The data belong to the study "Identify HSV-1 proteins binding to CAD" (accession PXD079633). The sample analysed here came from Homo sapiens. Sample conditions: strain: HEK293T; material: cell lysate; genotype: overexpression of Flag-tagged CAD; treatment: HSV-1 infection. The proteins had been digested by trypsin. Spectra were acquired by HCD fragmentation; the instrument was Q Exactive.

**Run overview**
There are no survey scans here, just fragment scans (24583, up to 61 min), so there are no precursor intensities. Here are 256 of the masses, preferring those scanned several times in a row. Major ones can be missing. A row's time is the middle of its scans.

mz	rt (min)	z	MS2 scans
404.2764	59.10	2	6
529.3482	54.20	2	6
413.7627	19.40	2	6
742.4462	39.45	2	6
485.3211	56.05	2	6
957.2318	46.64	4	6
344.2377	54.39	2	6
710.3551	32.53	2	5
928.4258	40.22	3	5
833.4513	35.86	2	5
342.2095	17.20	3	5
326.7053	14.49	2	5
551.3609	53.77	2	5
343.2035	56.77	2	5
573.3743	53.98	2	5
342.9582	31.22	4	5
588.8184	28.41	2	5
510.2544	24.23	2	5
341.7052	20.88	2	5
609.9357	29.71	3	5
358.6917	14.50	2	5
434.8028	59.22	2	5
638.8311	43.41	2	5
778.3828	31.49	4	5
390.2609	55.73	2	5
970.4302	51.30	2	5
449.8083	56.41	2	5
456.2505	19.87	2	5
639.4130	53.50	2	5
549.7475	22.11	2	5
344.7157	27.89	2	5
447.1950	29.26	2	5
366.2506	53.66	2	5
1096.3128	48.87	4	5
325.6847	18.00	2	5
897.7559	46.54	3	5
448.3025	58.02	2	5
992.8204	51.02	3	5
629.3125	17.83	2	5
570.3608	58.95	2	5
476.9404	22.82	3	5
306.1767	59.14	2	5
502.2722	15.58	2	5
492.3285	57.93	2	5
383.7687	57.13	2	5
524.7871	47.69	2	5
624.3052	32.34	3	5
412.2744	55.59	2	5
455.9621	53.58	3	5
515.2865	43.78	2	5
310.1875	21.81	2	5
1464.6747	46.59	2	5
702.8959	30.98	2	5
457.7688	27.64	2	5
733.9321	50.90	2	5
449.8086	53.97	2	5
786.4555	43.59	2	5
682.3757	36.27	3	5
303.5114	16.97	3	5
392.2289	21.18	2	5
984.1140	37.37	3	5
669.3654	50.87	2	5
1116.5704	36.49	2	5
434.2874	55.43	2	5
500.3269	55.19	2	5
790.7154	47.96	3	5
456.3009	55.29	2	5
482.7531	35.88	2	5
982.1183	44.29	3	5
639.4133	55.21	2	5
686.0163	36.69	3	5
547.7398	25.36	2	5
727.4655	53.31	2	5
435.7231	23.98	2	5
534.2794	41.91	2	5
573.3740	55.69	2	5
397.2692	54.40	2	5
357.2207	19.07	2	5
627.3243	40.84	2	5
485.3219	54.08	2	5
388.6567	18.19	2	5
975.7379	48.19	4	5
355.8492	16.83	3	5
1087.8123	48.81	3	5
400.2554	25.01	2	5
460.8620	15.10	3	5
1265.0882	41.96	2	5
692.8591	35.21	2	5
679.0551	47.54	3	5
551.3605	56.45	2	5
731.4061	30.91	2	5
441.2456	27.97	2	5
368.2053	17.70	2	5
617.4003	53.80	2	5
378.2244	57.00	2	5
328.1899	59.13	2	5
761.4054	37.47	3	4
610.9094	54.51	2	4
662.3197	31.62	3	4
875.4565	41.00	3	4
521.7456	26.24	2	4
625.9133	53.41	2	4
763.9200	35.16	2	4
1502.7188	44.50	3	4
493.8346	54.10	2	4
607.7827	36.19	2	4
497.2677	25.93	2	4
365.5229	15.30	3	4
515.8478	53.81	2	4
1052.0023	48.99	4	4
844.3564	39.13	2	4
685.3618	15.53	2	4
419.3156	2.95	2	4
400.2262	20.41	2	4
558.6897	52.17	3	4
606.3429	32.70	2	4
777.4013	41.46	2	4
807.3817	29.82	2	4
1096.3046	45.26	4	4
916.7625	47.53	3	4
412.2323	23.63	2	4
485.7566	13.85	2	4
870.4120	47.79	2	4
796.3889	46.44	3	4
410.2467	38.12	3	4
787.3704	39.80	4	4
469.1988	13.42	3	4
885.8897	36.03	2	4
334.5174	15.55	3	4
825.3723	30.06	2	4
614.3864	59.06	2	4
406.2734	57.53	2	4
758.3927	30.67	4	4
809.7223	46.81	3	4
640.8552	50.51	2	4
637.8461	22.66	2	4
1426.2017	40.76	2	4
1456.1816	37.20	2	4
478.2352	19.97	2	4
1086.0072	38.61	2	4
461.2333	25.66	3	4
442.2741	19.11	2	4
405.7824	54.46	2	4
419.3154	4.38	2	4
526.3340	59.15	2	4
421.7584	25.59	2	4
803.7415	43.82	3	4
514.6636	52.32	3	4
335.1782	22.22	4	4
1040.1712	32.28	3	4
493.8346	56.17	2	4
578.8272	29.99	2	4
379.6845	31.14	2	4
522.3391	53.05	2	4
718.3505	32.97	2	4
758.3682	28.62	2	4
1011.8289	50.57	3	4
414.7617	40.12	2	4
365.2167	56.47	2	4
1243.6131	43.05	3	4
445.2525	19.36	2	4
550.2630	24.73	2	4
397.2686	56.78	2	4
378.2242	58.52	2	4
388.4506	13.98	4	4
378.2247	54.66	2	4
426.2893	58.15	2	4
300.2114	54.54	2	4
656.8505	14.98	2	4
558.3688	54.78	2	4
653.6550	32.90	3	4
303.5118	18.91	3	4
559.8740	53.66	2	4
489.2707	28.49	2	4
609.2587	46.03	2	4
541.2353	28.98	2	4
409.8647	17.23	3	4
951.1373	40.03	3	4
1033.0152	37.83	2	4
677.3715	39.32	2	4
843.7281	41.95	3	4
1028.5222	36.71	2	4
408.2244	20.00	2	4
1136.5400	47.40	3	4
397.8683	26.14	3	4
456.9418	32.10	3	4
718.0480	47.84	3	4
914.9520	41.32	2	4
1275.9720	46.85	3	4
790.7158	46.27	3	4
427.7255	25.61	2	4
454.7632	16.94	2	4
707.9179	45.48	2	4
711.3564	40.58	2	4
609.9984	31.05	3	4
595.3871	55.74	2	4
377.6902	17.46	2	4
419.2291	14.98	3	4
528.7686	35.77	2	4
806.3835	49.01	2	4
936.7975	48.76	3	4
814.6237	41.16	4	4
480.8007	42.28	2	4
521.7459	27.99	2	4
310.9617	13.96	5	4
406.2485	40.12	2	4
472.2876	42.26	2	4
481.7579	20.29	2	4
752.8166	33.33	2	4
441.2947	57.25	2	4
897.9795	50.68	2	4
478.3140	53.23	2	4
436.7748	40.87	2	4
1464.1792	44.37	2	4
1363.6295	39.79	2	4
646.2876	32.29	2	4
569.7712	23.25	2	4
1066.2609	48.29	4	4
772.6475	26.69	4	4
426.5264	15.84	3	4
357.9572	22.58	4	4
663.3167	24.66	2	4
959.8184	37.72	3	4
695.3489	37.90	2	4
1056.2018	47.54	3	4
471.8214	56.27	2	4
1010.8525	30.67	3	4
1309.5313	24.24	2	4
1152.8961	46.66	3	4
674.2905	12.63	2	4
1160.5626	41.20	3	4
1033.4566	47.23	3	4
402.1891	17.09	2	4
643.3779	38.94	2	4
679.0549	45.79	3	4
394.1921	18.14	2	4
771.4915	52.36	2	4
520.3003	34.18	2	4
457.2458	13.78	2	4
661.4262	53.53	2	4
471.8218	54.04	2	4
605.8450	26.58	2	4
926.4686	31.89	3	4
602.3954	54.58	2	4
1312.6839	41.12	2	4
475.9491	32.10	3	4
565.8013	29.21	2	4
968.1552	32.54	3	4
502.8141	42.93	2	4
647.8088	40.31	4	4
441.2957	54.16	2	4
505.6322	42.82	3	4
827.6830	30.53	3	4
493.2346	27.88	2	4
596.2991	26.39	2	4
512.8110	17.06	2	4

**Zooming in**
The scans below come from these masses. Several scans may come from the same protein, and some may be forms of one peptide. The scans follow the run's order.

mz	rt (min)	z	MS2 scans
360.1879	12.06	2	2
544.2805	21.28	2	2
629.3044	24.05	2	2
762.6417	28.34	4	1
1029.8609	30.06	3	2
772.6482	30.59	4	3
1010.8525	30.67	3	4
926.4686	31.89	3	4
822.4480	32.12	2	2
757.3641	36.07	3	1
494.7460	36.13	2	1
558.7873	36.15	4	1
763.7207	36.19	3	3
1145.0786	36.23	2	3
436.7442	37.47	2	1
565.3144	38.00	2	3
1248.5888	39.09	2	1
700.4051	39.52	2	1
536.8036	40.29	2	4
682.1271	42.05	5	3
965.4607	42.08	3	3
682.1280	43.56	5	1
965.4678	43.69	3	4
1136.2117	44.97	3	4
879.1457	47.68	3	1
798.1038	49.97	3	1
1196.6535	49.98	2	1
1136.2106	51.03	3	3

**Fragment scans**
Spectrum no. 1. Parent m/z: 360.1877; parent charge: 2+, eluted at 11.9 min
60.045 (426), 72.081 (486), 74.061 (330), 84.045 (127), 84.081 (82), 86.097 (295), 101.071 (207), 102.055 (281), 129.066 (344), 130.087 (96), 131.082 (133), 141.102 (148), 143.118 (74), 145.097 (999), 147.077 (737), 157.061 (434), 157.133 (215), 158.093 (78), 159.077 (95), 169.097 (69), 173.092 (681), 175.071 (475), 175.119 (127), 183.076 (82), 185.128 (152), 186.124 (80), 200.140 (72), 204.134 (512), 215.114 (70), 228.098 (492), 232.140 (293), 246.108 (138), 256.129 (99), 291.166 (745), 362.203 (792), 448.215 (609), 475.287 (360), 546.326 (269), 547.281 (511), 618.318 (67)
Possible peptides:
* TAVSEGR: confident
Matched peaks: 60.045 [Imm-S] | 72.081 [Imm-V] | 74.061 [a1] | 84.045 [Imm-E-H2O] | 102.055 [Imm-E] | 145.097 [a2] | 158.093 [y1-NH3] | 173.092 [b2] | 175.119 [y1] | 215.114 [y2-NH3] | 232.140 [y2] | 448.215 [y4] | 547.281 [y5] | 618.318 [y6]

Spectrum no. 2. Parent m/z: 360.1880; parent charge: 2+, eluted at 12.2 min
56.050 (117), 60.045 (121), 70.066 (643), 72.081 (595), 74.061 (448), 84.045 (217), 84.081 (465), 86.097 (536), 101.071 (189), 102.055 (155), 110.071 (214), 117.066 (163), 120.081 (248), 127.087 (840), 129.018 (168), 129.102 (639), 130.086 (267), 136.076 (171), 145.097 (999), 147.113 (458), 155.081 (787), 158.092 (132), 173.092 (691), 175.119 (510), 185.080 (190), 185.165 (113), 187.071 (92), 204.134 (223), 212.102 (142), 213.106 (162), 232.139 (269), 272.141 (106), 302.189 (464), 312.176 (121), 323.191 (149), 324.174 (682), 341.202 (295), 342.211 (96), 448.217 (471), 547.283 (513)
The same precursor as scan 1 and at about the same time. Shared peaks include that scan's b2, y1, y2, y4 and y5.
Possible peptides:
* TAVSEGR: probable
Matched peaks: 60.045 [Imm-S] | 72.081 [Imm-V] | 74.061 [a1] | 84.045 [Imm-E-H2O] | 102.055 [Imm-E] | 145.097 [a2] | 155.081 [b2-H2O] | 158.092 [y1-NH3] | 173.092 [b2] | 175.119 [y1] | 232.139 [y2] | 448.217 [y4] | 547.283 [y5]

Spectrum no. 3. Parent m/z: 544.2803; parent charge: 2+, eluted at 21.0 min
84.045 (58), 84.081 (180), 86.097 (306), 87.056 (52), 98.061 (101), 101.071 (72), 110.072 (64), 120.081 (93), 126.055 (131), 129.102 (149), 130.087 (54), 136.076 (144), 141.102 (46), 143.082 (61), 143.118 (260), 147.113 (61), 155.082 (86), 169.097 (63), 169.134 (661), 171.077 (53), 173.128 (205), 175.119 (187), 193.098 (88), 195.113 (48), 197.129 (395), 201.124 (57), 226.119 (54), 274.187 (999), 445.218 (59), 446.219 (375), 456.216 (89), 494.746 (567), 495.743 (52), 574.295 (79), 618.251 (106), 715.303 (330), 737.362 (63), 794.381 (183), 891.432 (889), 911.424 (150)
Possible peptides:
* VPPGYGQDVR: confident
Matched peaks: 84.045 [Imm-Q-NH3] | 101.071 [Imm-Q] | 136.076 [Imm-Y] | 155.082 [internal PG] | 169.134 [a2] | 175.119 [y1] | 195.113 [internal PP] | 197.129 [b2] | 274.187 [y2] | 446.219 [y8²⁺] | 494.746 [y9²⁺] | 574.295 [y5] | 618.251 [internal PGYGQD] | 737.362 [y6] | 794.381 [y7] | 891.432 [y8]

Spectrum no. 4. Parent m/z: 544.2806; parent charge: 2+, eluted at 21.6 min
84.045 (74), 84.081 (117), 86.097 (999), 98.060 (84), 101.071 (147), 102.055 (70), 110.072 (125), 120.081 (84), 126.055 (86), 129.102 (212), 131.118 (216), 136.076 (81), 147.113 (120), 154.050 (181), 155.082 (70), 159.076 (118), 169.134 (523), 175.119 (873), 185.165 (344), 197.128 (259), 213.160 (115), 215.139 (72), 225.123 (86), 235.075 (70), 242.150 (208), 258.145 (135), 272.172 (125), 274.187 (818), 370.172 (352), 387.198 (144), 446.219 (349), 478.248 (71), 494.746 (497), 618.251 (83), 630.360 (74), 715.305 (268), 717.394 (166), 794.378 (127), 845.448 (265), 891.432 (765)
Same precursor as scan 3. The peaks in common include scan 3's b2, y1, y2, y7, y8, y8²⁺ and y9²⁺.
Possible peptides:
* VPPGYGQDVR: confident
Matched peaks: 84.045 [Imm-Q-NH3] | 101.071 [Imm-Q] | 136.076 [Imm-Y] | 155.082 [internal PG] | 169.134 [a2] | 175.119 [y1] | 197.128 [b2] | 274.187 [y2] | 446.219 [y8²⁺] | 494.746 [y9²⁺] | 618.251 [internal PGYGQD] | 794.378 [y7] | 891.432 [y8]

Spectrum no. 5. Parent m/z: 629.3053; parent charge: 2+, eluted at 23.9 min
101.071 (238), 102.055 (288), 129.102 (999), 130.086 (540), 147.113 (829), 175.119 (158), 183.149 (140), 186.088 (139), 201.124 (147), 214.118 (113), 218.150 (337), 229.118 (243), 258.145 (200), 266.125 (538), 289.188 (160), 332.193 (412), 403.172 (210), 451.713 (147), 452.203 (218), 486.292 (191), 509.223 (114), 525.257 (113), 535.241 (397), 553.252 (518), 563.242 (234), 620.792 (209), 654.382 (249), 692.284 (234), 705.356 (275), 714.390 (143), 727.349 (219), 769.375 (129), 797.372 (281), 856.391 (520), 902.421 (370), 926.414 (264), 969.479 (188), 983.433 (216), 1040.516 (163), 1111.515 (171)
Possible peptides:
* [Carbamidomethyl]-AHWTPFEGQK: possible
* AH[Carbamidomethyl]WTPFEGQK: unlikely
The doubt is over which residue is modified.
Matched peaks, taking the likeliest candidate: 101.071 [a1] | 102.055 [Imm-E] | 129.102 [y1-H2O] | 130.086 [y1-NH3] | 147.113 [y1] | 186.088 [internal GQ] | 258.145 [y2-NH3] | 266.125 [b2] | 332.193 [y3] | 452.203 [b3] | 525.257 [a4] | 535.241 [b4-H2O] | 553.252 [b4] | 620.792 [precursor-NH3²⁺] | 705.356 [y6] | 769.375 [a6] | 797.372 [b6] | 926.414 [b7] | 983.433 [b8]

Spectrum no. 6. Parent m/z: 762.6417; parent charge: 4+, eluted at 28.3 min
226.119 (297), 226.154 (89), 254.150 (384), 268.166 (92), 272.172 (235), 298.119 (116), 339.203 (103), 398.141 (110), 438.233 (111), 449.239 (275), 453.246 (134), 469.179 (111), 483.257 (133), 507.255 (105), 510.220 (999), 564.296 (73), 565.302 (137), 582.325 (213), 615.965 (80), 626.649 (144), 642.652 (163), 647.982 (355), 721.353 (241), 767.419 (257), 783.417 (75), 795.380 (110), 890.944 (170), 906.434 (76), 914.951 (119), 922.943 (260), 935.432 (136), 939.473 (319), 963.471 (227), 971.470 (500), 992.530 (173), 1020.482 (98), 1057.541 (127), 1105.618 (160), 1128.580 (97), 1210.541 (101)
Possible peptides:
* KWPQGAVPQLPPSAPATSEM[Oxidation]TTTPERPR selected as M+1: possible
Matched peaks: 268.166 [internal AVP] | 272.172 [y2] | 339.203 [internal PQL] | 453.246 [internal PQGAV] | 647.982 [y18³⁺] | 767.419 [b7] | 795.380 [y14²⁺] | 890.944 [y17-CH4SO²⁺] | 922.943 [y17²⁺] | 939.473 [y18-CH4SO²⁺] | 971.470 [y18²⁺] | 992.530 [b9] | 1105.618 [b10]

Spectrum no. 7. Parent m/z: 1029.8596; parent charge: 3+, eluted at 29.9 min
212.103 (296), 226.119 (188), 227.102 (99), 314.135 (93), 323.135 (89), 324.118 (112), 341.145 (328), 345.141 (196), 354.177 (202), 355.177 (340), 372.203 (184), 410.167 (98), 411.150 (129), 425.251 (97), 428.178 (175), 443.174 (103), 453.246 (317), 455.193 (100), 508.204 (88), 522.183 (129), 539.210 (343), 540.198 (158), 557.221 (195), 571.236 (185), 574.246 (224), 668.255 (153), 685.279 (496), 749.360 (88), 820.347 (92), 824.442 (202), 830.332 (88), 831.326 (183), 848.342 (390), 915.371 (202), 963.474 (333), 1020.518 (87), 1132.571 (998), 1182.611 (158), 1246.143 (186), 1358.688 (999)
Possible peptides:
* K[Carbamidomethyl]WPQGAVPQLPPSAPATSEMTTTPERPR: unlikely
* [Carbamidomethyl]-KWPQGAVPQLPPSAPATSEMTTTPERPR: unlikely
The doubt is over which residue is modified.
Matched peaks, taking the likeliest candidate: 354.177 [internal PQGA] | 355.177 [b2-NH3] | 372.203 [b2] | 453.246 [internal PQGAV] | 824.442 [b7] | 963.474 [y18²⁺] | 1132.571 [y21²⁺] | 1246.143 [y24²⁺] | 1358.688 [y26²⁺]

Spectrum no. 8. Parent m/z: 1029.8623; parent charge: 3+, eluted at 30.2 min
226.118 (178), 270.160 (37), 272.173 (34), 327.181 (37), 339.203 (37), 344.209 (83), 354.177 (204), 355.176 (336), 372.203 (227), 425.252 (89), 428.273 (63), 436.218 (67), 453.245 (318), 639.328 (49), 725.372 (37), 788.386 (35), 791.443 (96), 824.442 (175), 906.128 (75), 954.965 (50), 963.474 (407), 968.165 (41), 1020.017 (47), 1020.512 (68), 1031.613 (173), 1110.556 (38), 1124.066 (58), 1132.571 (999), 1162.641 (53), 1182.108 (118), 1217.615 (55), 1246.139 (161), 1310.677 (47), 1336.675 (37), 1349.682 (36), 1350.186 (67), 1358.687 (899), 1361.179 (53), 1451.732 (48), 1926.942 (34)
Possible peptides:
* K[Carbamidomethyl]WPQGAVPQLPPSAPATSEMTTTPERPR: unlikely
* [Carbamidomethyl]-KWPQGAVPQLPPSAPATSEMTTTPERPR: unlikely
The doubt is over which residue is modified.
Matched peaks, taking the likeliest candidate: 226.118 [internal PQ] | 270.160 [y4-H2O²⁺] | 272.173 [y2] | 339.203 [internal PQL] | 344.209 [a2] | 354.177 [internal PQGA] | 355.176 [b2-NH3] | 372.203 [b2] | 428.273 [y3] | 453.245 [internal PQGAV] | 725.372 [b6] | 824.442 [b7] | 906.128 [y26³⁺] | 954.965 [y18-NH3²⁺] | 963.474 [y18²⁺] | 1020.017 [y19²⁺] | 1020.512 [y19²⁺ 13C] | 1124.066 [y21-NH3²⁺] | 1132.571 [y21²⁺] | 1162.641 [b10] | 1182.108 [y22²⁺] | 1246.139 [y24²⁺] | 1349.682 [y26-H2O²⁺] | 1350.186 [y26-NH3²⁺] | 1358.687 [y26²⁺] | 1451.732 [y27²⁺]

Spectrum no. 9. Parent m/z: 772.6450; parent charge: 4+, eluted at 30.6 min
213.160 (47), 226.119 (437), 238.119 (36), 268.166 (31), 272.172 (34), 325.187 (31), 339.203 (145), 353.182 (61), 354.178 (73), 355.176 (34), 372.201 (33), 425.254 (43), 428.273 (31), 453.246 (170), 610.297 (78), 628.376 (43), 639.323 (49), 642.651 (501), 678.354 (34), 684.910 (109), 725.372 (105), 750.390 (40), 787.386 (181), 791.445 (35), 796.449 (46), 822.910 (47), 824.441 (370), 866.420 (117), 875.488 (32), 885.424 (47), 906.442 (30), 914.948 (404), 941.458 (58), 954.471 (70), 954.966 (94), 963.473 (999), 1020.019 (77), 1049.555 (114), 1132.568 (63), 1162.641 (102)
Possible peptides:
* K[Carbamidomethyl]WPQGAVPQLPPSAPATSEMTTTPERPR: unlikely
* [Carbamidomethyl]-KWPQGAVPQLPPSAPATSEMTTTPERPR: unlikely
The doubt is over which residue is modified.
Matched peaks, taking the likeliest candidate: 226.119 [internal PQ] | 268.166 [internal AVP] | 272.172 [y2] | 325.187 [internal VPQ] | 339.203 [internal PQL] | 353.182 [internal PPSA] | 354.178 [internal PQGA] | 355.176 [b2-NH3] | 372.201 [b2] | 428.273 [y3] | 453.246 [internal PQGAV] | 610.297 [y17³⁺] | 642.651 [y18³⁺] | 725.372 [b6] | 787.386 [y14²⁺] | 796.449 [a7] | 822.910 [y15²⁺] | 824.441 [b7] | 866.420 [y16²⁺] | 906.442 [y17-NH3²⁺] | 914.948 [y17²⁺] | 954.471 [y18-H2O²⁺] | 954.966 [y18-NH3²⁺] | 963.473 [y18²⁺] | 1020.019 [y19²⁺] | 1049.555 [b9] | 1132.568 [y21²⁺] | 1162.641 [b10]

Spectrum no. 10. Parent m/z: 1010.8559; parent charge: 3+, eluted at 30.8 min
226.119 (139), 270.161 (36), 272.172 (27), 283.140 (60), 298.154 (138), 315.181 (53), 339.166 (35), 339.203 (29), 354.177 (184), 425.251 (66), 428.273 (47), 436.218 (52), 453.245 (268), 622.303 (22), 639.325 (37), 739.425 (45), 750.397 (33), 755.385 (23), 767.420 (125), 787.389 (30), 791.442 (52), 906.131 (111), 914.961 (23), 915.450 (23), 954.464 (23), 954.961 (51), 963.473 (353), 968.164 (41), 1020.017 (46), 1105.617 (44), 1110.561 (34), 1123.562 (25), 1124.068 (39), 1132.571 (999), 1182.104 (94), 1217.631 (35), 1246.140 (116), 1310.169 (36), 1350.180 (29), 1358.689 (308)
Possible peptides:
* KWPQGAVPQLPPSAPATSEMTTTPERPR: probable
Matched peaks: 226.119 [internal PQ] | 272.172 [y2] | 283.140 [internal PQG] | 298.154 [b2-NH3] | 315.181 [b2] | 339.203 [internal PQL] | 354.177 [internal PQGA] | 428.273 [y3] | 453.245 [internal PQGAV] | 739.425 [a7] | 750.397 [b7-NH3] | 767.420 [b7] | 787.389 [y14²⁺] | 906.131 [y26³⁺] | 954.464 [y18-H2O²⁺] | 954.961 [y18-NH3²⁺] | 963.473 [y18²⁺] | 1020.017 [y19²⁺] | 1105.617 [b10] | 1123.562 [y21-H2O²⁺] | 1124.068 [y21-NH3²⁺] | 1132.571 [y21²⁺] | 1182.104 [y22²⁺] | 1217.631 [y23²⁺] | 1246.140 [y24²⁺] | 1310.169 [y25²⁺] | 1350.180 [y26-NH3²⁺] | 1358.689 [y26²⁺]

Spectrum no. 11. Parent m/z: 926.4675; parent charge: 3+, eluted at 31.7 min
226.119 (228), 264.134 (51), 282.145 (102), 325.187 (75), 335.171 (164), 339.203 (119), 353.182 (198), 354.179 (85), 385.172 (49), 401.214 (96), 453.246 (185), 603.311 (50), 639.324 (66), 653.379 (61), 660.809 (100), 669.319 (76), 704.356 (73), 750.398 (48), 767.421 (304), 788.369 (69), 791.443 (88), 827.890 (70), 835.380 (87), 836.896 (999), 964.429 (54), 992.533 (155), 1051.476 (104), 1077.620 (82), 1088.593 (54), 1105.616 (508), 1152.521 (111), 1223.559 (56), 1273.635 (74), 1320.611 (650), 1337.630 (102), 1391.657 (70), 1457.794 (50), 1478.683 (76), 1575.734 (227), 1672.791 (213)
Against scan 10, the neutral mass is about 253.17 Da lighter. Shared peaks include that scan's b7 and b10. Shifted by that mass, divided by the ion's charge: scan 10's y14²⁺ to 660.809 (y12²⁺ here), y18²⁺ to 836.896 (y16²⁺ here).
Possible peptides:
* KWPQGAVPQLPPSAPATSEMTTTPER: confident
Matched peaks: 226.119 [internal PQ] | 264.134 [internal PPS-H2O] | 282.145 [internal PPS] | 325.187 [internal VPQ] | 339.203 [internal PQL] | 353.182 [internal PPSA] | 354.179 [internal PQGA] | 401.214 [y3] | 453.246 [internal PQGAV] | 603.311 [y5] | 660.809 [y12²⁺] | 704.356 [y6] | 750.398 [b7-NH3] | 767.421 [b7] | 788.369 [y15²⁺] | 827.890 [y16-H2O²⁺] | 836.896 [y16²⁺] | 992.533 [b9] | 1051.476 [y9] | 1077.620 [a10] | 1088.593 [b10-NH3] | 1105.616 [b10] | 1152.521 [y10] | 1223.559 [y11] | 1320.611 [y12] | 1391.657 [y13] | 1457.794 [b14] | 1478.683 [y14] | 1575.734 [y15] | 1672.791 [y16]

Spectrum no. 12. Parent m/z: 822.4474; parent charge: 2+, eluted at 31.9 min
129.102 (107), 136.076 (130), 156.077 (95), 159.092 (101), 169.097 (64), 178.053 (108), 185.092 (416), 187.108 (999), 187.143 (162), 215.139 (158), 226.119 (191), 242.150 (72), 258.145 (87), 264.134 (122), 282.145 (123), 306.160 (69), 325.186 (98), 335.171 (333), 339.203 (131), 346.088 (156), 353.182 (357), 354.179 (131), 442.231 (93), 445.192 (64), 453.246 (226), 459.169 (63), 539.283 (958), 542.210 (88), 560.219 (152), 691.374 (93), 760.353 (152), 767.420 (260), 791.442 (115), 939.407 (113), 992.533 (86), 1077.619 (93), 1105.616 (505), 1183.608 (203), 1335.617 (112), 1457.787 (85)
Compared with scan 11, the neutral mass is about 1133.50 Da lighter. Recurring here: that scan's b7, b9, b10 and b14. Moved by the same mass: scan 11's y12 to 187.108 (y2 here), y15 to 442.231 (y5 here), y16 to 539.283 (y6 here).
Possible peptides:
* KWPQGAVPQLPPSAPA: probable
Matched peaks: 159.092 [Imm-W] | 169.097 [y2-H2O] | 185.092 [internal PS] | 187.108 [y2] | 226.119 [internal PQ] | 242.150 [internal QL] | 258.145 [y3] | 264.134 [internal PPS-H2O] | 282.145 [internal PPS] | 325.186 [internal VPQ] | 339.203 [internal PQL] | 353.182 [internal PPSA] | 354.179 [internal PQGA] | 442.231 [y5] | 453.246 [internal PQGAV] | 539.283 [y6] | 767.420 [b7] | 992.533 [b9] | 1077.619 [a10] | 1105.616 [b10] | 1457.787 [b14]

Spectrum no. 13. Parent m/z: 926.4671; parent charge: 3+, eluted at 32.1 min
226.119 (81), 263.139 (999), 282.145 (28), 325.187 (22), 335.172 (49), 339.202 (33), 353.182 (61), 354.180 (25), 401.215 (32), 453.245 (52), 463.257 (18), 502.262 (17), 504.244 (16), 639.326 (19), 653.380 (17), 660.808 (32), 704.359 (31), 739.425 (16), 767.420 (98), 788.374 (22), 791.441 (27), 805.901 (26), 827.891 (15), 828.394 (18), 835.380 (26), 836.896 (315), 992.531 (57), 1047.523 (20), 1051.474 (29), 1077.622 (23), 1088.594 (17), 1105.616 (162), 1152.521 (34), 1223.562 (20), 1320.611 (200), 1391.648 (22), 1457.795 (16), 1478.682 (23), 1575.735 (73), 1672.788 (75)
Same precursor as scan 11 and at about the same time. Shared peaks include that scan's y12, y12²⁺, y13, y14, y15, y15²⁺, y16 and y16²⁺.
Possible peptides:
* KWPQGAVPQLPPSAPATSEMTTTPER: confident
Matched peaks: 226.119 [internal PQ] | 282.145 [internal PPS] | 325.187 [internal VPQ] | 339.202 [internal PQL] | 353.182 [internal PPSA] | 354.180 [internal PQGA] | 401.215 [y3] | 453.245 [internal PQGAV] | 502.262 [y4] | 660.808 [y12²⁺] | 704.359 [y6] | 739.425 [a7] | 767.420 [b7] | 788.374 [y15²⁺] | 827.891 [y16-H2O²⁺] | 828.394 [y16-H2O²⁺ 13C] | 836.896 [y16²⁺] | 992.531 [b9] | 1051.474 [y9] | 1077.622 [a10] | 1088.594 [b10-NH3] | 1105.616 [b10] | 1152.521 [y10] | 1223.562 [y11] | 1320.611 [y12] | 1391.648 [y13] | 1457.795 [b14] | 1478.682 [y14] | 1575.735 [y15] | 1672.788 [y16]

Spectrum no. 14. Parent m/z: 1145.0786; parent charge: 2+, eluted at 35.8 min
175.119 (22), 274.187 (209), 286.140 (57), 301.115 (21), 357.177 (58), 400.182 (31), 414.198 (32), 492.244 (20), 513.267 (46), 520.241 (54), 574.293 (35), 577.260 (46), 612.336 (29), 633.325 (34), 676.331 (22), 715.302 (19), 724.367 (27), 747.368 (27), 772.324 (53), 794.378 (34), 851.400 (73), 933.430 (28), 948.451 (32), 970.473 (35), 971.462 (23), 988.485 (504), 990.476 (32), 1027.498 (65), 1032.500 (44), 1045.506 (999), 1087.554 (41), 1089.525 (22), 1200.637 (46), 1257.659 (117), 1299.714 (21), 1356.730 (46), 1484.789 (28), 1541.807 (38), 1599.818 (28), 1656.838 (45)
Possible peptides:
* GEVAYIDGQVLVPPGYGQD[Carbamidomethyl]VR: likely
Matched peaks: 175.119 [y1] | 274.187 [y2] | 286.140 [b3] | 301.115 [internal QD[Carbamidomethyl]] | 357.177 [b4] | 400.182 [internal QD[Carbamidomethyl]V] | 414.198 [internal IDGQ] | 492.244 [a5] | 520.241 [b5] | 574.293 [y4] | 633.325 [b6] | 794.378 [y6] | 851.400 [y7] | 933.430 [b9] | 948.451 [y8] | 1027.498 [y9-H2O] | 1032.500 [b10] | 1045.506 [y9] | 1257.659 [y11] | 1356.730 [y12] | 1484.789 [y13] | 1541.807 [y14] | 1656.838 [y15]

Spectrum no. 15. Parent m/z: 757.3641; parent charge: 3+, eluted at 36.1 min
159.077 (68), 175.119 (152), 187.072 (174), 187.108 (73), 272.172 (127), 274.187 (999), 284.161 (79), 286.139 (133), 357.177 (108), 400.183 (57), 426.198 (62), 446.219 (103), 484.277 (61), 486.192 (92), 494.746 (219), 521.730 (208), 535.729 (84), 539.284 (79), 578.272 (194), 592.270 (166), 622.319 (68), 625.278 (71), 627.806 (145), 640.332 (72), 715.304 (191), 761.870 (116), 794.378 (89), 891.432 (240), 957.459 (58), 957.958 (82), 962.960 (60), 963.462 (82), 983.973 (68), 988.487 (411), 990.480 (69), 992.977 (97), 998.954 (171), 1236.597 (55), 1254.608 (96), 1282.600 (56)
Possible peptides:
* GEVAYIDGQVLVPPGYGQDVR with a calcium ion in place of two protons (+37.947 Da) (unlocalised): possible
Matched peaks: 159.077 [a2] | 175.119 [y1] | 187.072 [b2] | 274.187 [y2] | 286.139 [b3] | 357.177 [b4] | 400.183 [internal GQDV] | 446.219 [y8²⁺] | 494.746 [y9²⁺] | 794.378 [y7] | 891.432 [y8] | 957.459 [y17²⁺] | 957.958 [y17²⁺ 13C] | 983.973 [y18-H2O²⁺] | 988.487 [y9] | 992.977 [y18²⁺] | 1254.608 [a12] | 1282.600 [b12]

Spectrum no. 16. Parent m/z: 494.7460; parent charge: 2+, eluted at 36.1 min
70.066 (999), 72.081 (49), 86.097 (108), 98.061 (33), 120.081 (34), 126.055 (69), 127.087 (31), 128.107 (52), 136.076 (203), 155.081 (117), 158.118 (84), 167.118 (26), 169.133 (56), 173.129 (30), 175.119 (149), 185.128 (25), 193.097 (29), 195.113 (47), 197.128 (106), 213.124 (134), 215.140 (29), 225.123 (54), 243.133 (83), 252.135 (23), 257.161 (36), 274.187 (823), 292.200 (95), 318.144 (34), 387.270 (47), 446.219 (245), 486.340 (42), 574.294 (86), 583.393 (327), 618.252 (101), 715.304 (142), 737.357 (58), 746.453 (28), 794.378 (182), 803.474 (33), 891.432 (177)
Against scan 3, this peptide measures about 99.07 Da lighter. Recurring here: that scan's y1, y2, y5, y6, y7, y8 and y8²⁺.
Possible peptides:
* PPGYGQDVR: confident
Matched peaks: 70.066 [Imm-P] | 72.081 [Imm-V] | 127.087 [internal PG-CO] | 136.076 [Imm-Y] | 155.081 [internal PG] | 167.118 [a2] | 175.119 [y1] | 195.113 [b2] | 252.135 [b3] | 257.161 [y2-NH3] | 274.187 [y2] | 318.144 [internal PGY] | 446.219 [y8²⁺] | 574.294 [y5] | 618.252 [internal PGYGQD] | 715.304 [b7] | 737.357 [y6] | 794.378 [y7] | 891.432 [y8]

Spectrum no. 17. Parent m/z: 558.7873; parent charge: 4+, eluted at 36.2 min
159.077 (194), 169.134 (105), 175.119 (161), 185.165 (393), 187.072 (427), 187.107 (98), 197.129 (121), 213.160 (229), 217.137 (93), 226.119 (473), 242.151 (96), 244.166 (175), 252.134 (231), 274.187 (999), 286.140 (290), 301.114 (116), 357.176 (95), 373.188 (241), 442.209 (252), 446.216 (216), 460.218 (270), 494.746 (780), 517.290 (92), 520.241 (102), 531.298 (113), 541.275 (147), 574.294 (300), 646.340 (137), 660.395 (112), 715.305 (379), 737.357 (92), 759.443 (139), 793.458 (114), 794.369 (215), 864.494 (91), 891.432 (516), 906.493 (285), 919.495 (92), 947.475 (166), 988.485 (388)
Relative to scan 4, the neutral mass is about 1144.57 Da heavier. Shared peaks include that scan's y1, y2, y8, y8²⁺ and y9²⁺.
Possible peptides:
* GEVAYIDGQVLVPPGYGQDVR: confident
Matched peaks: 159.077 [a2] | 169.134 [internal VP-CO] | 175.119 [y1] | 185.165 [internal VL-CO] | 187.072 [b2] | 197.129 [internal VP] | 213.160 [internal VL] | 252.134 [internal PPG] | 274.187 [y2] | 286.140 [b3] | 301.114 [internal DGQ] | 357.176 [b4] | 446.216 [y8²⁺] | 494.746 [y9²⁺] | 520.241 [b5] | 574.294 [y5] | 737.357 [y6] | 891.432 [y8] | 988.485 [y9]

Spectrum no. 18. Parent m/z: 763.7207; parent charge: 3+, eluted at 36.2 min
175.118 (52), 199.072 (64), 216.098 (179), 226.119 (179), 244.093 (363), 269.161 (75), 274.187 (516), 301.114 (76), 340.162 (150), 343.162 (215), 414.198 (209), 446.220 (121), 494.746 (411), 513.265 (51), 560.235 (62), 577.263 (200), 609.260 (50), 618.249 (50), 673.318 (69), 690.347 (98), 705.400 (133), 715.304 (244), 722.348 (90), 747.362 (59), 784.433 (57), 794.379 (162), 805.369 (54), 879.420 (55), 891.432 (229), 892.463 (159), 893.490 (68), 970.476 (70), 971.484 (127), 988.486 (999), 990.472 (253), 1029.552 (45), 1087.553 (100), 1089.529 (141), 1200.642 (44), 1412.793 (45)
Relative to scan 17, the neutral mass is about 57.02 Da heavier. Shared peaks include that scan's y1, y2, y8, y8²⁺, y9 and y9²⁺. Shifted by that mass: that scan's b2 to 244.093, b3 to 343.162, b4 to 414.198, b5 to 577.263, y6 to 794.379 (y7 here).
Possible peptides:
* [Carbamidomethyl]-GEVAYIDGQVLVPPGYGQDVR: likely
* GE[Carbamidomethyl]VAYIDGQVLVPPGYGQDVR: unlikely
The doubt is over which residue is modified.
Matched peaks, taking the likeliest candidate: 175.118 [y1] | 216.098 [a2] | 244.093 [b2] | 274.187 [y2] | 301.114 [internal DGQ] | 343.162 [b3] | 414.198 [b4] | 446.220 [y8²⁺] | 494.746 [y9²⁺] | 577.263 [b5] | 618.249 [internal PGYGQD] | 690.347 [b6] | 794.379 [y7] | 805.369 [b7] | 891.432 [y8] | 970.476 [y9-H2O] | 988.486 [y9] | 1087.553 [y10] | 1089.529 [b10] | 1200.642 [y11]

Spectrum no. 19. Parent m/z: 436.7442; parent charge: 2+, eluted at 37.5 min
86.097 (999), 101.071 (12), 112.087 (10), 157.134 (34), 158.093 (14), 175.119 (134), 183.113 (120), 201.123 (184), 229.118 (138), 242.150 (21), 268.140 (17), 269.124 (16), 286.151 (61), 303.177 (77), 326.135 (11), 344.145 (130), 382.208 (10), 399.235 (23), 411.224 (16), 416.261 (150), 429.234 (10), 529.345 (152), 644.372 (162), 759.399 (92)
Possible peptides:
* LDDLLQR: confident
Matched peaks: 86.097 [Imm-L/I] | 101.071 [Imm-Q] | 112.087 [Imm-R-NH3] | 158.093 [y1-NH3] | 175.119 [y1] | 201.123 [a2] | 229.118 [b2] | 242.150 [internal LQ] | 286.151 [y2-NH3] | 303.177 [y2] | 326.135 [b3-H2O] | 344.145 [b3] | 399.235 [y3-NH3] | 416.261 [y3] | 529.345 [y4] | 644.372 [y5] | 759.399 [y6]

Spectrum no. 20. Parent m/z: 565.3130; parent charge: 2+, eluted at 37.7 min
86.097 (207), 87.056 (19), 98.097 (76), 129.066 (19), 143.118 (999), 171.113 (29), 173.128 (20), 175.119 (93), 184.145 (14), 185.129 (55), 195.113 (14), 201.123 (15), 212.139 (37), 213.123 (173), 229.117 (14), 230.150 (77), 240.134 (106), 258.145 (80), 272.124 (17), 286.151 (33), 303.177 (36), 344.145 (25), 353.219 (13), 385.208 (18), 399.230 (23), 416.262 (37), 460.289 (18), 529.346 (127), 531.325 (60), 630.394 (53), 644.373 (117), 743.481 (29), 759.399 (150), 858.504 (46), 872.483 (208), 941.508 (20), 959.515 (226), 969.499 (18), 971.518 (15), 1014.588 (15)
Compared with scan 19, this peptide measures about 257.14 Da heavier. Recurring here: that scan's y1, y2, y3, y4, y5 and y6.
Possible peptides:
* [Carbamidomethyl]-LSLDDLLQR: probable
Matched peaks: 86.097 [Imm-L/I] | 143.118 [a1] | 171.113 [b1] | 173.128 [internal SL-CO] | 175.119 [y1] | 201.123 [internal SL] | 229.117 [internal LD] | 230.150 [a2] | 240.134 [b2-H2O] | 258.145 [b2] | 286.151 [y2-NH3] | 303.177 [y2] | 344.145 [internal LDD] | 353.219 [b3-H2O] | 399.230 [y3-NH3] | 416.262 [y3] | 529.346 [y4] | 644.373 [y5] | 759.399 [y6] | 872.483 [y7] | 941.508 [y8-H2O] | 959.515 [y8]

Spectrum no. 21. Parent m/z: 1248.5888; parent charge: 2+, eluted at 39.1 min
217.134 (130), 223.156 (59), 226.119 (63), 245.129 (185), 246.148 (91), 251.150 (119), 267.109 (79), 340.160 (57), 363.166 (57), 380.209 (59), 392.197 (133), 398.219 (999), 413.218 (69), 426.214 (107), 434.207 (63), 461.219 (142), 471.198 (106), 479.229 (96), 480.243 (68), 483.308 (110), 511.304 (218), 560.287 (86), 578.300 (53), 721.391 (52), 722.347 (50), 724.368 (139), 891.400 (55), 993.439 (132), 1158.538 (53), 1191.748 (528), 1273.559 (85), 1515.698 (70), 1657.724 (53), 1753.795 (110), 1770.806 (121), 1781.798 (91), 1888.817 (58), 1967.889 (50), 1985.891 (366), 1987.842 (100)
Possible peptides:
* IFHLPPQEDTYVEVDLEHEW: possible
Matched peaks: 380.209 [b3-H2O] | 398.219 [b3] | 471.198 [y3] | 483.308 [a4] | 511.304 [b4] | 993.439 [y16²⁺] | 1888.817 [y15] | 1967.889 [y16-H2O] | 1985.891 [y16]

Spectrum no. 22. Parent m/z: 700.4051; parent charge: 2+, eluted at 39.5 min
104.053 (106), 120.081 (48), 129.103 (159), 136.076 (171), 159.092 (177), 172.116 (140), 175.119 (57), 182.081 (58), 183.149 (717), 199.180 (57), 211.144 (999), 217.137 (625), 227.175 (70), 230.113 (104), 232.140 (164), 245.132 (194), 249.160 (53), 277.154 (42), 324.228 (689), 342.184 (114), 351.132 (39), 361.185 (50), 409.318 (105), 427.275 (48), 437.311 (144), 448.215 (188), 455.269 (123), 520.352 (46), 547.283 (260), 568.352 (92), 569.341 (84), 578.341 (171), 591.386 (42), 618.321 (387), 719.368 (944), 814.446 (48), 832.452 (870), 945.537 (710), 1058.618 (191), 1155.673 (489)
Compared with scan 2, the neutral mass is about 680.43 Da heavier. Shared peaks include that scan's y1, y2, y4 and y5.
Possible peptides:
* MLPLLLTAVSEGR: confident
Matched peaks: 104.053 [Imm-M] | 175.119 [y1] | 183.149 [internal LP-CO] | 199.180 [internal LL-CO] | 211.144 [internal LP] | 217.137 [a2] | 227.175 [internal LL] | 232.140 [y2] | 245.132 [b2] | 324.228 [internal LPL] | 342.184 [b3] | 361.185 [y3] | 427.275 [a4] | 437.311 [internal LPLL] | 448.215 [y4] | 455.269 [b4] | 547.283 [y5] | 568.352 [b5] | 578.341 [y11²⁺] | 618.321 [y6] | 719.368 [y7] | 814.446 [y8-H2O] | 832.452 [y8] | 945.537 [y9] | 1058.618 [y10] | 1155.673 [y11]

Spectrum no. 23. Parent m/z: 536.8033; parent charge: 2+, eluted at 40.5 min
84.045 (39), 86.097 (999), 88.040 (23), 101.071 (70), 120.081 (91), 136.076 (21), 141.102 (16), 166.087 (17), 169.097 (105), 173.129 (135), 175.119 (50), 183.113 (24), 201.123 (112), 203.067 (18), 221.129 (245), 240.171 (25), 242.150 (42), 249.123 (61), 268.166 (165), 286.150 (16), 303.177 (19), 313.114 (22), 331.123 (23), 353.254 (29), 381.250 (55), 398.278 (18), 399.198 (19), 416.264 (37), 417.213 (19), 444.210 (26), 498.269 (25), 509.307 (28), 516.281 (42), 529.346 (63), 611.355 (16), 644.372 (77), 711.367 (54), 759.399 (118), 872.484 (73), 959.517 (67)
Against scan 20, this peptide measures about 57.02 Da lighter. The peaks in common include scan 20's y1, y2, y3, y4, y5, y6, y7 and y8. Moved by the same mass: that scan's b2 to 201.123.
Possible peptides:
* LSLDDLLQR: confident
Matched peaks: 84.045 [Imm-Q-NH3] | 86.097 [Imm-L/I] | 88.040 [Imm-D] | 101.071 [Imm-Q] | 173.129 [a2] | 175.119 [y1] | 183.113 [b2-H2O] | 201.123 [b2] | 242.150 [internal LQ] | 286.150 [y2-NH3] | 303.177 [y2] | 416.264 [y3] | 529.346 [y4] | 644.372 [y5] | 759.399 [y6] | 872.484 [y7] | 959.517 [y8]

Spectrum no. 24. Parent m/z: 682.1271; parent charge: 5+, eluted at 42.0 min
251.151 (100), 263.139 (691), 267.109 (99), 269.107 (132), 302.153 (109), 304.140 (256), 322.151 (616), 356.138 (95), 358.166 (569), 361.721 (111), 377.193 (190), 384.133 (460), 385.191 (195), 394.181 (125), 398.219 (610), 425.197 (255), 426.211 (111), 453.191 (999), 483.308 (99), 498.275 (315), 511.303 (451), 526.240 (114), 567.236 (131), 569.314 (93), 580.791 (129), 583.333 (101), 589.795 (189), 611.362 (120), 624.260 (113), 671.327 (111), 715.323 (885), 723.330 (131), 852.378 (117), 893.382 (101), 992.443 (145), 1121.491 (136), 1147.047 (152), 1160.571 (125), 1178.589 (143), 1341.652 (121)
Possible peptides:
* IFHLPPQEDTYVEVDLEHEWTIPSHMPF: probable
Matched peaks: 251.151 [internal HL] | 263.139 [y2] | 267.109 [internal EH] | 269.107 [internal HM] | 304.140 [internal PSH-H2O] | 322.151 [internal PSH] | 356.138 [internal SHM] | 358.166 [y6²⁺] | 394.181 [y3] | 398.219 [b3] | 453.191 [internal HEW] | 483.308 [a4] | 498.275 [internal WTIP] | 511.303 [b4] | 580.791 [b10-H2O²⁺] | 589.795 [b10²⁺] | 671.327 [b11²⁺] | 715.323 [y6] | 1160.571 [b10-H2O] | 1178.589 [b10] | 1341.652 [b11]

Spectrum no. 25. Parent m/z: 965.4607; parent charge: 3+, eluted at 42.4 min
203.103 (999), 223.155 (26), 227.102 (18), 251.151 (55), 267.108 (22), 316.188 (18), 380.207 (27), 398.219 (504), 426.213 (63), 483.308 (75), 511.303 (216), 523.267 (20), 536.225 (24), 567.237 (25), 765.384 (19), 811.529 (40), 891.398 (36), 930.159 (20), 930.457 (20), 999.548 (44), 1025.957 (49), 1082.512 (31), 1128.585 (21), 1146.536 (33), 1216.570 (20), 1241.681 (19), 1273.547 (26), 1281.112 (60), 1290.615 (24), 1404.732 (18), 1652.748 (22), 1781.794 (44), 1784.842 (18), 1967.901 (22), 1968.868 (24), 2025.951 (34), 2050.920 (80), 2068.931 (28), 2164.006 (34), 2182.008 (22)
Possible peptides:
* IFHLPPQEDTYVEVDLEHEWTIPS: probable
Matched peaks: 203.103 [y2] | 223.155 [internal HL-CO] | 251.151 [internal HL] | 267.108 [internal EH] | 316.188 [y3] | 380.207 [b3-H2O] | 398.219 [b3] | 483.308 [a4] | 511.303 [b4] | 567.237 [internal PPQED] | 1146.536 [b19²⁺] | 1281.112 [b21-H2O²⁺]

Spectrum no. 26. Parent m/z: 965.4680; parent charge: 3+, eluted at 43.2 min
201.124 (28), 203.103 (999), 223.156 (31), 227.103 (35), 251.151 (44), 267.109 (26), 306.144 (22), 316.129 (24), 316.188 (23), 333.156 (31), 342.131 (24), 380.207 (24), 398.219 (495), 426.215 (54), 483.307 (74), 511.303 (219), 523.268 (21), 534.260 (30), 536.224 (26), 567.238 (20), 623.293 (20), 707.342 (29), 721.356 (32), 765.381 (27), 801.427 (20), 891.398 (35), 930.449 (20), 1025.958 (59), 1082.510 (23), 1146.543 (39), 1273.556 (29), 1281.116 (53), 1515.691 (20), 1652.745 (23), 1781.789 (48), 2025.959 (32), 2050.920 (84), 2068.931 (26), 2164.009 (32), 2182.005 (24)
The same precursor as scan 25. Shared peaks include scan 25's b3, b4, b19²⁺, y2 and y3.
Possible peptides:
* IFHLPPQEDTYVEVDLEHEWTIPS: probable
Matched peaks: 203.103 [y2] | 223.156 [internal HL-CO] | 251.151 [internal HL] | 267.109 [internal EH] | 316.129 [internal EW] | 316.188 [y3] | 380.207 [b3-H2O] | 398.219 [b3] | 483.307 [a4] | 511.303 [b4] | 567.238 [internal PPQED] | 1146.543 [b19²⁺]

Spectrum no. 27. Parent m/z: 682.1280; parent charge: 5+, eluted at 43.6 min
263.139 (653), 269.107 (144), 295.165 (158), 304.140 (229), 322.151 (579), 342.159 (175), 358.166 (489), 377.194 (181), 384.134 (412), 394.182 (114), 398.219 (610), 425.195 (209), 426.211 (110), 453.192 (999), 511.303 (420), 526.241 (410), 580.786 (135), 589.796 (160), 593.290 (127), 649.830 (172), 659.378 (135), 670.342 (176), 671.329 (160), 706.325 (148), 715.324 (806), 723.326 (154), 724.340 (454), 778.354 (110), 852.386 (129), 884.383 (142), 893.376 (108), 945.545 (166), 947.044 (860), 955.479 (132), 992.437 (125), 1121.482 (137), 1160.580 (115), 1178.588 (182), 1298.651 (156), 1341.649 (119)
Same precursor as scan 24, but 2 min later. The peaks in common include that scan's b10, b10²⁺, b11, b11²⁺, y2, y3, y6 and y6²⁺.
Possible peptides:
* IFHLPPQEDTYVEVDLEHEWTIPSHMPF: probable
Matched peaks: 263.139 [y2] | 304.140 [internal PSH-H2O] | 322.151 [internal PSH] | 358.166 [y6²⁺] | 394.182 [y3] | 398.219 [b3] | 453.192 [internal HEW] | 511.303 [b4] | 580.786 [b10-H2O²⁺] | 589.796 [b10²⁺] | 671.329 [b11²⁺] | 715.324 [y6] | 1160.580 [b10-H2O] | 1178.588 [b10] | 1341.649 [b11]

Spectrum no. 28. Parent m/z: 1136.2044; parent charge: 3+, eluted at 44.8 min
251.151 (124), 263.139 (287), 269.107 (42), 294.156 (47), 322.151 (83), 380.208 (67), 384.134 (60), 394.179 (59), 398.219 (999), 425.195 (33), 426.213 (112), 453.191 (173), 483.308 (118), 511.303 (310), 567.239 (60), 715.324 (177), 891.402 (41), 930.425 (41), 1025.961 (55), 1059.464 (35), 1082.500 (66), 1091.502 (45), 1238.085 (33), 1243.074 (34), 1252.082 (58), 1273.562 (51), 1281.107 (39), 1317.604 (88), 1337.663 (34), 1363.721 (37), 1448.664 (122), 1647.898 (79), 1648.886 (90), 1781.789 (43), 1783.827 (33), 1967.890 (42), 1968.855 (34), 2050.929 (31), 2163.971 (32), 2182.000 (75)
The same neutral mass as scan 24, at another charge, but 3 min later. Recurring here: that scan's b3, b4, y2, y3 and y6.
Possible peptides:
* IFHLPPQEDTYVEVDLEHEWTIPSHMPF: possible
Matched peaks: 251.151 [internal HL] | 263.139 [y2] | 269.107 [internal HM] | 322.151 [internal PSH] | 380.208 [b3-H2O] | 394.179 [y3] | 398.219 [b3] | 453.191 [internal HEW] | 483.308 [a4] | 511.303 [b4] | 567.239 [internal PPQED] | 715.324 [y6] | 1281.107 [b21-H2O²⁺] | 1448.664 [y24²⁺]

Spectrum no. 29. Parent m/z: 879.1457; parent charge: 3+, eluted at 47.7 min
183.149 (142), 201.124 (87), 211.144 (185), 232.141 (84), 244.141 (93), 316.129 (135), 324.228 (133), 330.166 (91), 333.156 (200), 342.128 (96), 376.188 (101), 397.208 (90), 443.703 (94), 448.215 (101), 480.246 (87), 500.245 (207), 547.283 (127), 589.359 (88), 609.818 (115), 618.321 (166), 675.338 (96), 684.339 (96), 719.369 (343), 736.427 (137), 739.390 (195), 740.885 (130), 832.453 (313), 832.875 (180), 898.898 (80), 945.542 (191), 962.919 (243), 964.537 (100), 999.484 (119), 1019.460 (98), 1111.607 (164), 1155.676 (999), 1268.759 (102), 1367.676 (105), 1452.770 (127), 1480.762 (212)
Compared with scan 22, this peptide measures about 1235.62 Da heavier. Recurring here: that scan's y2, y4, y5, y6, y7, y8, y9 and y11. Moved by the same mass: scan 22's b2 to 1480.762 (b14 here).
Possible peptides:
* SRPPPGFPGLETMLPLLLTAVSEGR: probable
Matched peaks: 183.149 [internal LP-CO] | 211.144 [internal LP] | 232.141 [y2] | 244.141 [b2] | 324.228 [internal LPL] | 397.208 [internal PGLE] | 448.215 [y4] | 547.283 [y5] | 609.818 [b12-H2O²⁺] | 618.321 [y6] | 675.338 [b13-H2O²⁺] | 684.339 [b13²⁺] | 719.369 [y7] | 739.390 [b7] | 740.885 [b14²⁺] | 832.453 [y8] | 945.542 [y9] | 1155.676 [y11] | 1268.759 [y12] | 1367.676 [b13] | 1452.770 [a14] | 1480.762 [b14]

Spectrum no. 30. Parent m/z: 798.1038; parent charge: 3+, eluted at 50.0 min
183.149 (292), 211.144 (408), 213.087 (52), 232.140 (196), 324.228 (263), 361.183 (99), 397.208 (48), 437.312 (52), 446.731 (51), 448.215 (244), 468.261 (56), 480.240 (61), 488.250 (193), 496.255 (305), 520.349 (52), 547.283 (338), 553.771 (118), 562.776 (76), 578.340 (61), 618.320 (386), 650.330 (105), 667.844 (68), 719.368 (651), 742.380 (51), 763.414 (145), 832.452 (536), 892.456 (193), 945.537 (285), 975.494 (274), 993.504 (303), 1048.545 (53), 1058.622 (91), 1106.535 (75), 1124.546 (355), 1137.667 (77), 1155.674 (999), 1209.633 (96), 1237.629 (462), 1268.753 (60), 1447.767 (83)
Against scan 29, this peptide measures about 243.13 Da lighter. Shared peaks include scan 29's y4, y5, y6, y7, y8, y9, y11 and y12. Moved by the same mass: scan 29's b7 to 496.255 (b5 here), b13 to 1124.546 (b11 here), b14 to 1237.629 (b12 here).
Possible peptides:
* PPPGFPGLETMLPLLLTAVSEGR: confident
Matched peaks: 183.149 [internal LP-CO] | 211.144 [internal LP] | 232.140 [y2] | 324.228 [internal LPL] | 361.183 [y3] | 397.208 [internal PGLE] | 437.312 [internal LPLL] | 448.215 [y4] | 468.261 [a5] | 496.255 [b5] | 547.283 [y5] | 578.340 [y11²⁺] | 618.320 [y6] | 650.330 [b7] | 719.368 [y7] | 763.414 [b8] | 832.452 [y8] | 892.456 [b9] | 945.537 [y9] | 975.494 [b10-H2O] | 993.504 [b10] | 1058.622 [y10] | 1106.535 [b11-H2O] | 1124.546 [b11] | 1137.667 [y11-H2O] | 1155.674 [y11] | 1209.633 [a12] | 1237.629 [b12] | 1268.753 [y12] | 1447.767 [b14]

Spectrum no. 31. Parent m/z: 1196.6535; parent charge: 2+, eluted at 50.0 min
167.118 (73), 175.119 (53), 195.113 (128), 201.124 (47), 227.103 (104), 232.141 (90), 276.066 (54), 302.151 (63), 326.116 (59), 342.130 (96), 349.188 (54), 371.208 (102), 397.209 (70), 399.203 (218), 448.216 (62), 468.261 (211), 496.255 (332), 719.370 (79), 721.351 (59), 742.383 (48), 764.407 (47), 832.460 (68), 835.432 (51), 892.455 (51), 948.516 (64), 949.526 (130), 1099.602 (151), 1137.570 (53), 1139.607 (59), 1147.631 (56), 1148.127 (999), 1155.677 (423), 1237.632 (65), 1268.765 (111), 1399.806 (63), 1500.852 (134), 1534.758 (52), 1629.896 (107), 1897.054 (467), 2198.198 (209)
Same neutral mass as scan 30, in a different charge state and at about the same time. The peaks in common include scan 30's b9, b12, y2, y4, y7, y8, y11 and y12.
Possible peptides:
* PPPGFPGLETMLPLLLTAVSEGR: confident
Matched peaks: 167.118 [a2] | 175.119 [y1] | 195.113 [b2] | 232.141 [y2] | 302.151 [internal PGF] | 349.188 [b4] | 397.209 [internal PGLE] | 399.203 [internal PPGF] | 448.216 [y4] | 468.261 [a5] | 496.255 [b5] | 719.370 [y7] | 832.460 [y8] | 892.455 [b9] | 1099.602 [y21²⁺] | 1139.607 [y22-NH3²⁺] | 1148.127 [y22²⁺] | 1155.677 [y11] | 1237.632 [b12] | 1268.765 [y12] | 1399.806 [y13] | 1500.852 [y14] | 1629.896 [y15] | 1897.054 [y18] | 2198.198 [y21]

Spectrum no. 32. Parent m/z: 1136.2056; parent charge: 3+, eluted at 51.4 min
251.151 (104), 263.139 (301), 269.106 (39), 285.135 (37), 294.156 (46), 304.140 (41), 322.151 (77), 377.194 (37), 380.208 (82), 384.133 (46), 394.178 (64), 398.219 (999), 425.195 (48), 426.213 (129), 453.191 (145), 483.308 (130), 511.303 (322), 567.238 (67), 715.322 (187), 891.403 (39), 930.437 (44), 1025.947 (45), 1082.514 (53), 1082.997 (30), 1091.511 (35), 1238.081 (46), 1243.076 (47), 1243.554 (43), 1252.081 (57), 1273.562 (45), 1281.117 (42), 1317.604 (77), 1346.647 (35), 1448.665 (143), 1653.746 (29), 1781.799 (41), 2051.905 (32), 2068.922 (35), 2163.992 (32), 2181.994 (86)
Same neutral mass as scan 24, at another charge, but 9 min later. Recurring here: that scan's b3, b4, y2, y3 and y6.
Possible peptides:
* IFHLPPQEDTYVEVDLEHEWTIPSHMPF: possible
Matched peaks: 251.151 [internal HL] | 263.139 [y2] | 269.106 [internal HM] | 285.135 [internal FH] | 304.140 [internal PSH-H2O] | 322.151 [internal PSH] | 380.208 [b3-H2O] | 394.178 [y3] | 398.219 [b3] | 453.191 [internal HEW] | 483.308 [a4] | 511.303 [b4] | 567.238 [internal PPQED] | 715.322 [y6] | 1346.647 [b22²⁺] | 1448.665 [y24²⁺]

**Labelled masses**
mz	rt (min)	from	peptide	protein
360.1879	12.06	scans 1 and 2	TAVSEGR	CAD
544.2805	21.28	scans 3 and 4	VPPGYGQDVR	CAD
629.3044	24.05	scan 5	[Carbamidomethyl]-AHWTPFEGQK (uncertain)	CAD, if the peptide is right
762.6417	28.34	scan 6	KWPQGAVPQLPPSAPATSEM[Oxidation]TTTPERPR selected as M+1 (uncertain)	CAD, if the peptide is right
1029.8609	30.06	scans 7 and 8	K[Carbamidomethyl]WPQGAVPQLPPSAPATSEMTTTPERPR (only a guess)	CAD, if the peptide is right
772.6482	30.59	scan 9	K[Carbamidomethyl]WPQGAVPQLPPSAPATSEMTTTPERPR (only a guess)	CAD, if the peptide is right
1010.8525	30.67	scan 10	KWPQGAVPQLPPSAPATSEMTTTPERPR	CAD
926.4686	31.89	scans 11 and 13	KWPQGAVPQLPPSAPATSEMTTTPER	CAD
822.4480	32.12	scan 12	KWPQGAVPQLPPSAPA	CAD
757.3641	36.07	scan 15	GEVAYIDGQVLVPPGYGQDVR + a calcium ion in place of two protons (+37.947 Da) (site open) (only a guess)	CAD, if the peptide is right
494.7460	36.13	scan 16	PPGYGQDVR	CAD
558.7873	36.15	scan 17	GEVAYIDGQVLVPPGYGQDVR	CAD
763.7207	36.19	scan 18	[Carbamidomethyl]-GEVAYIDGQVLVPPGYGQDVR (uncertain)	CAD, if the peptide is right
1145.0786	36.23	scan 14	GEVAYIDGQVLVPPGYGQD[Carbamidomethyl]VR (uncertain)	CAD, if the peptide is right
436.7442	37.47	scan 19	LDDLLQR	CAD (or a close relative)
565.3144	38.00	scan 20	[Carbamidomethyl]-LSLDDLLQR	CAD
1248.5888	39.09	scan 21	IFHLPPQEDTYVEVDLEHEW (uncertain)	CAD, if the peptide is right
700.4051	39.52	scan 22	MLPLLLTAVSEGR	CAD
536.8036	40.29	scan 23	LSLDDLLQR	CAD
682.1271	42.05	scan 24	IFHLPPQEDTYVEVDLEHEWTIPSHMPF	CAD
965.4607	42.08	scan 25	IFHLPPQEDTYVEVDLEHEWTIPS	CAD
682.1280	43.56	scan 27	IFHLPPQEDTYVEVDLEHEWTIPSHMPF	CAD
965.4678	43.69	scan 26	IFHLPPQEDTYVEVDLEHEWTIPS	CAD
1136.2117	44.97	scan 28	IFHLPPQEDTYVEVDLEHEWTIPSHMPF (uncertain)	CAD, if the peptide is right
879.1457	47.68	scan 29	SRPPPGFPGLETMLPLLLTAVSEGR	CAD
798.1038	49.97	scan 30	PPPGFPGLETMLPLLLTAVSEGR	CAD
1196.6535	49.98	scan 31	PPPGFPGLETMLPLLLTAVSEGR	CAD
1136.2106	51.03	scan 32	IFHLPPQEDTYVEVDLEHEWTIPSHMPF (uncertain)	CAD, if the peptide is right

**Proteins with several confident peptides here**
- Scans 1, 2, 3, 4, 10, 11, 12, 13, 16, 17, 19, 20, 22, 23, 24, 25, 26, 27, 29, 30 and 31: 14 peptides of Multifunctional protein CAD (CAD, P27708). These scans cover residues 1698-1731, 1739-1766 and 1790-1838 of its 2225 residues. 1 of the peptides could also come from a close relative. Scans 5, 6, 7, 8, 9, 14, 15, 18, 21, 28 and 32 may belong here too.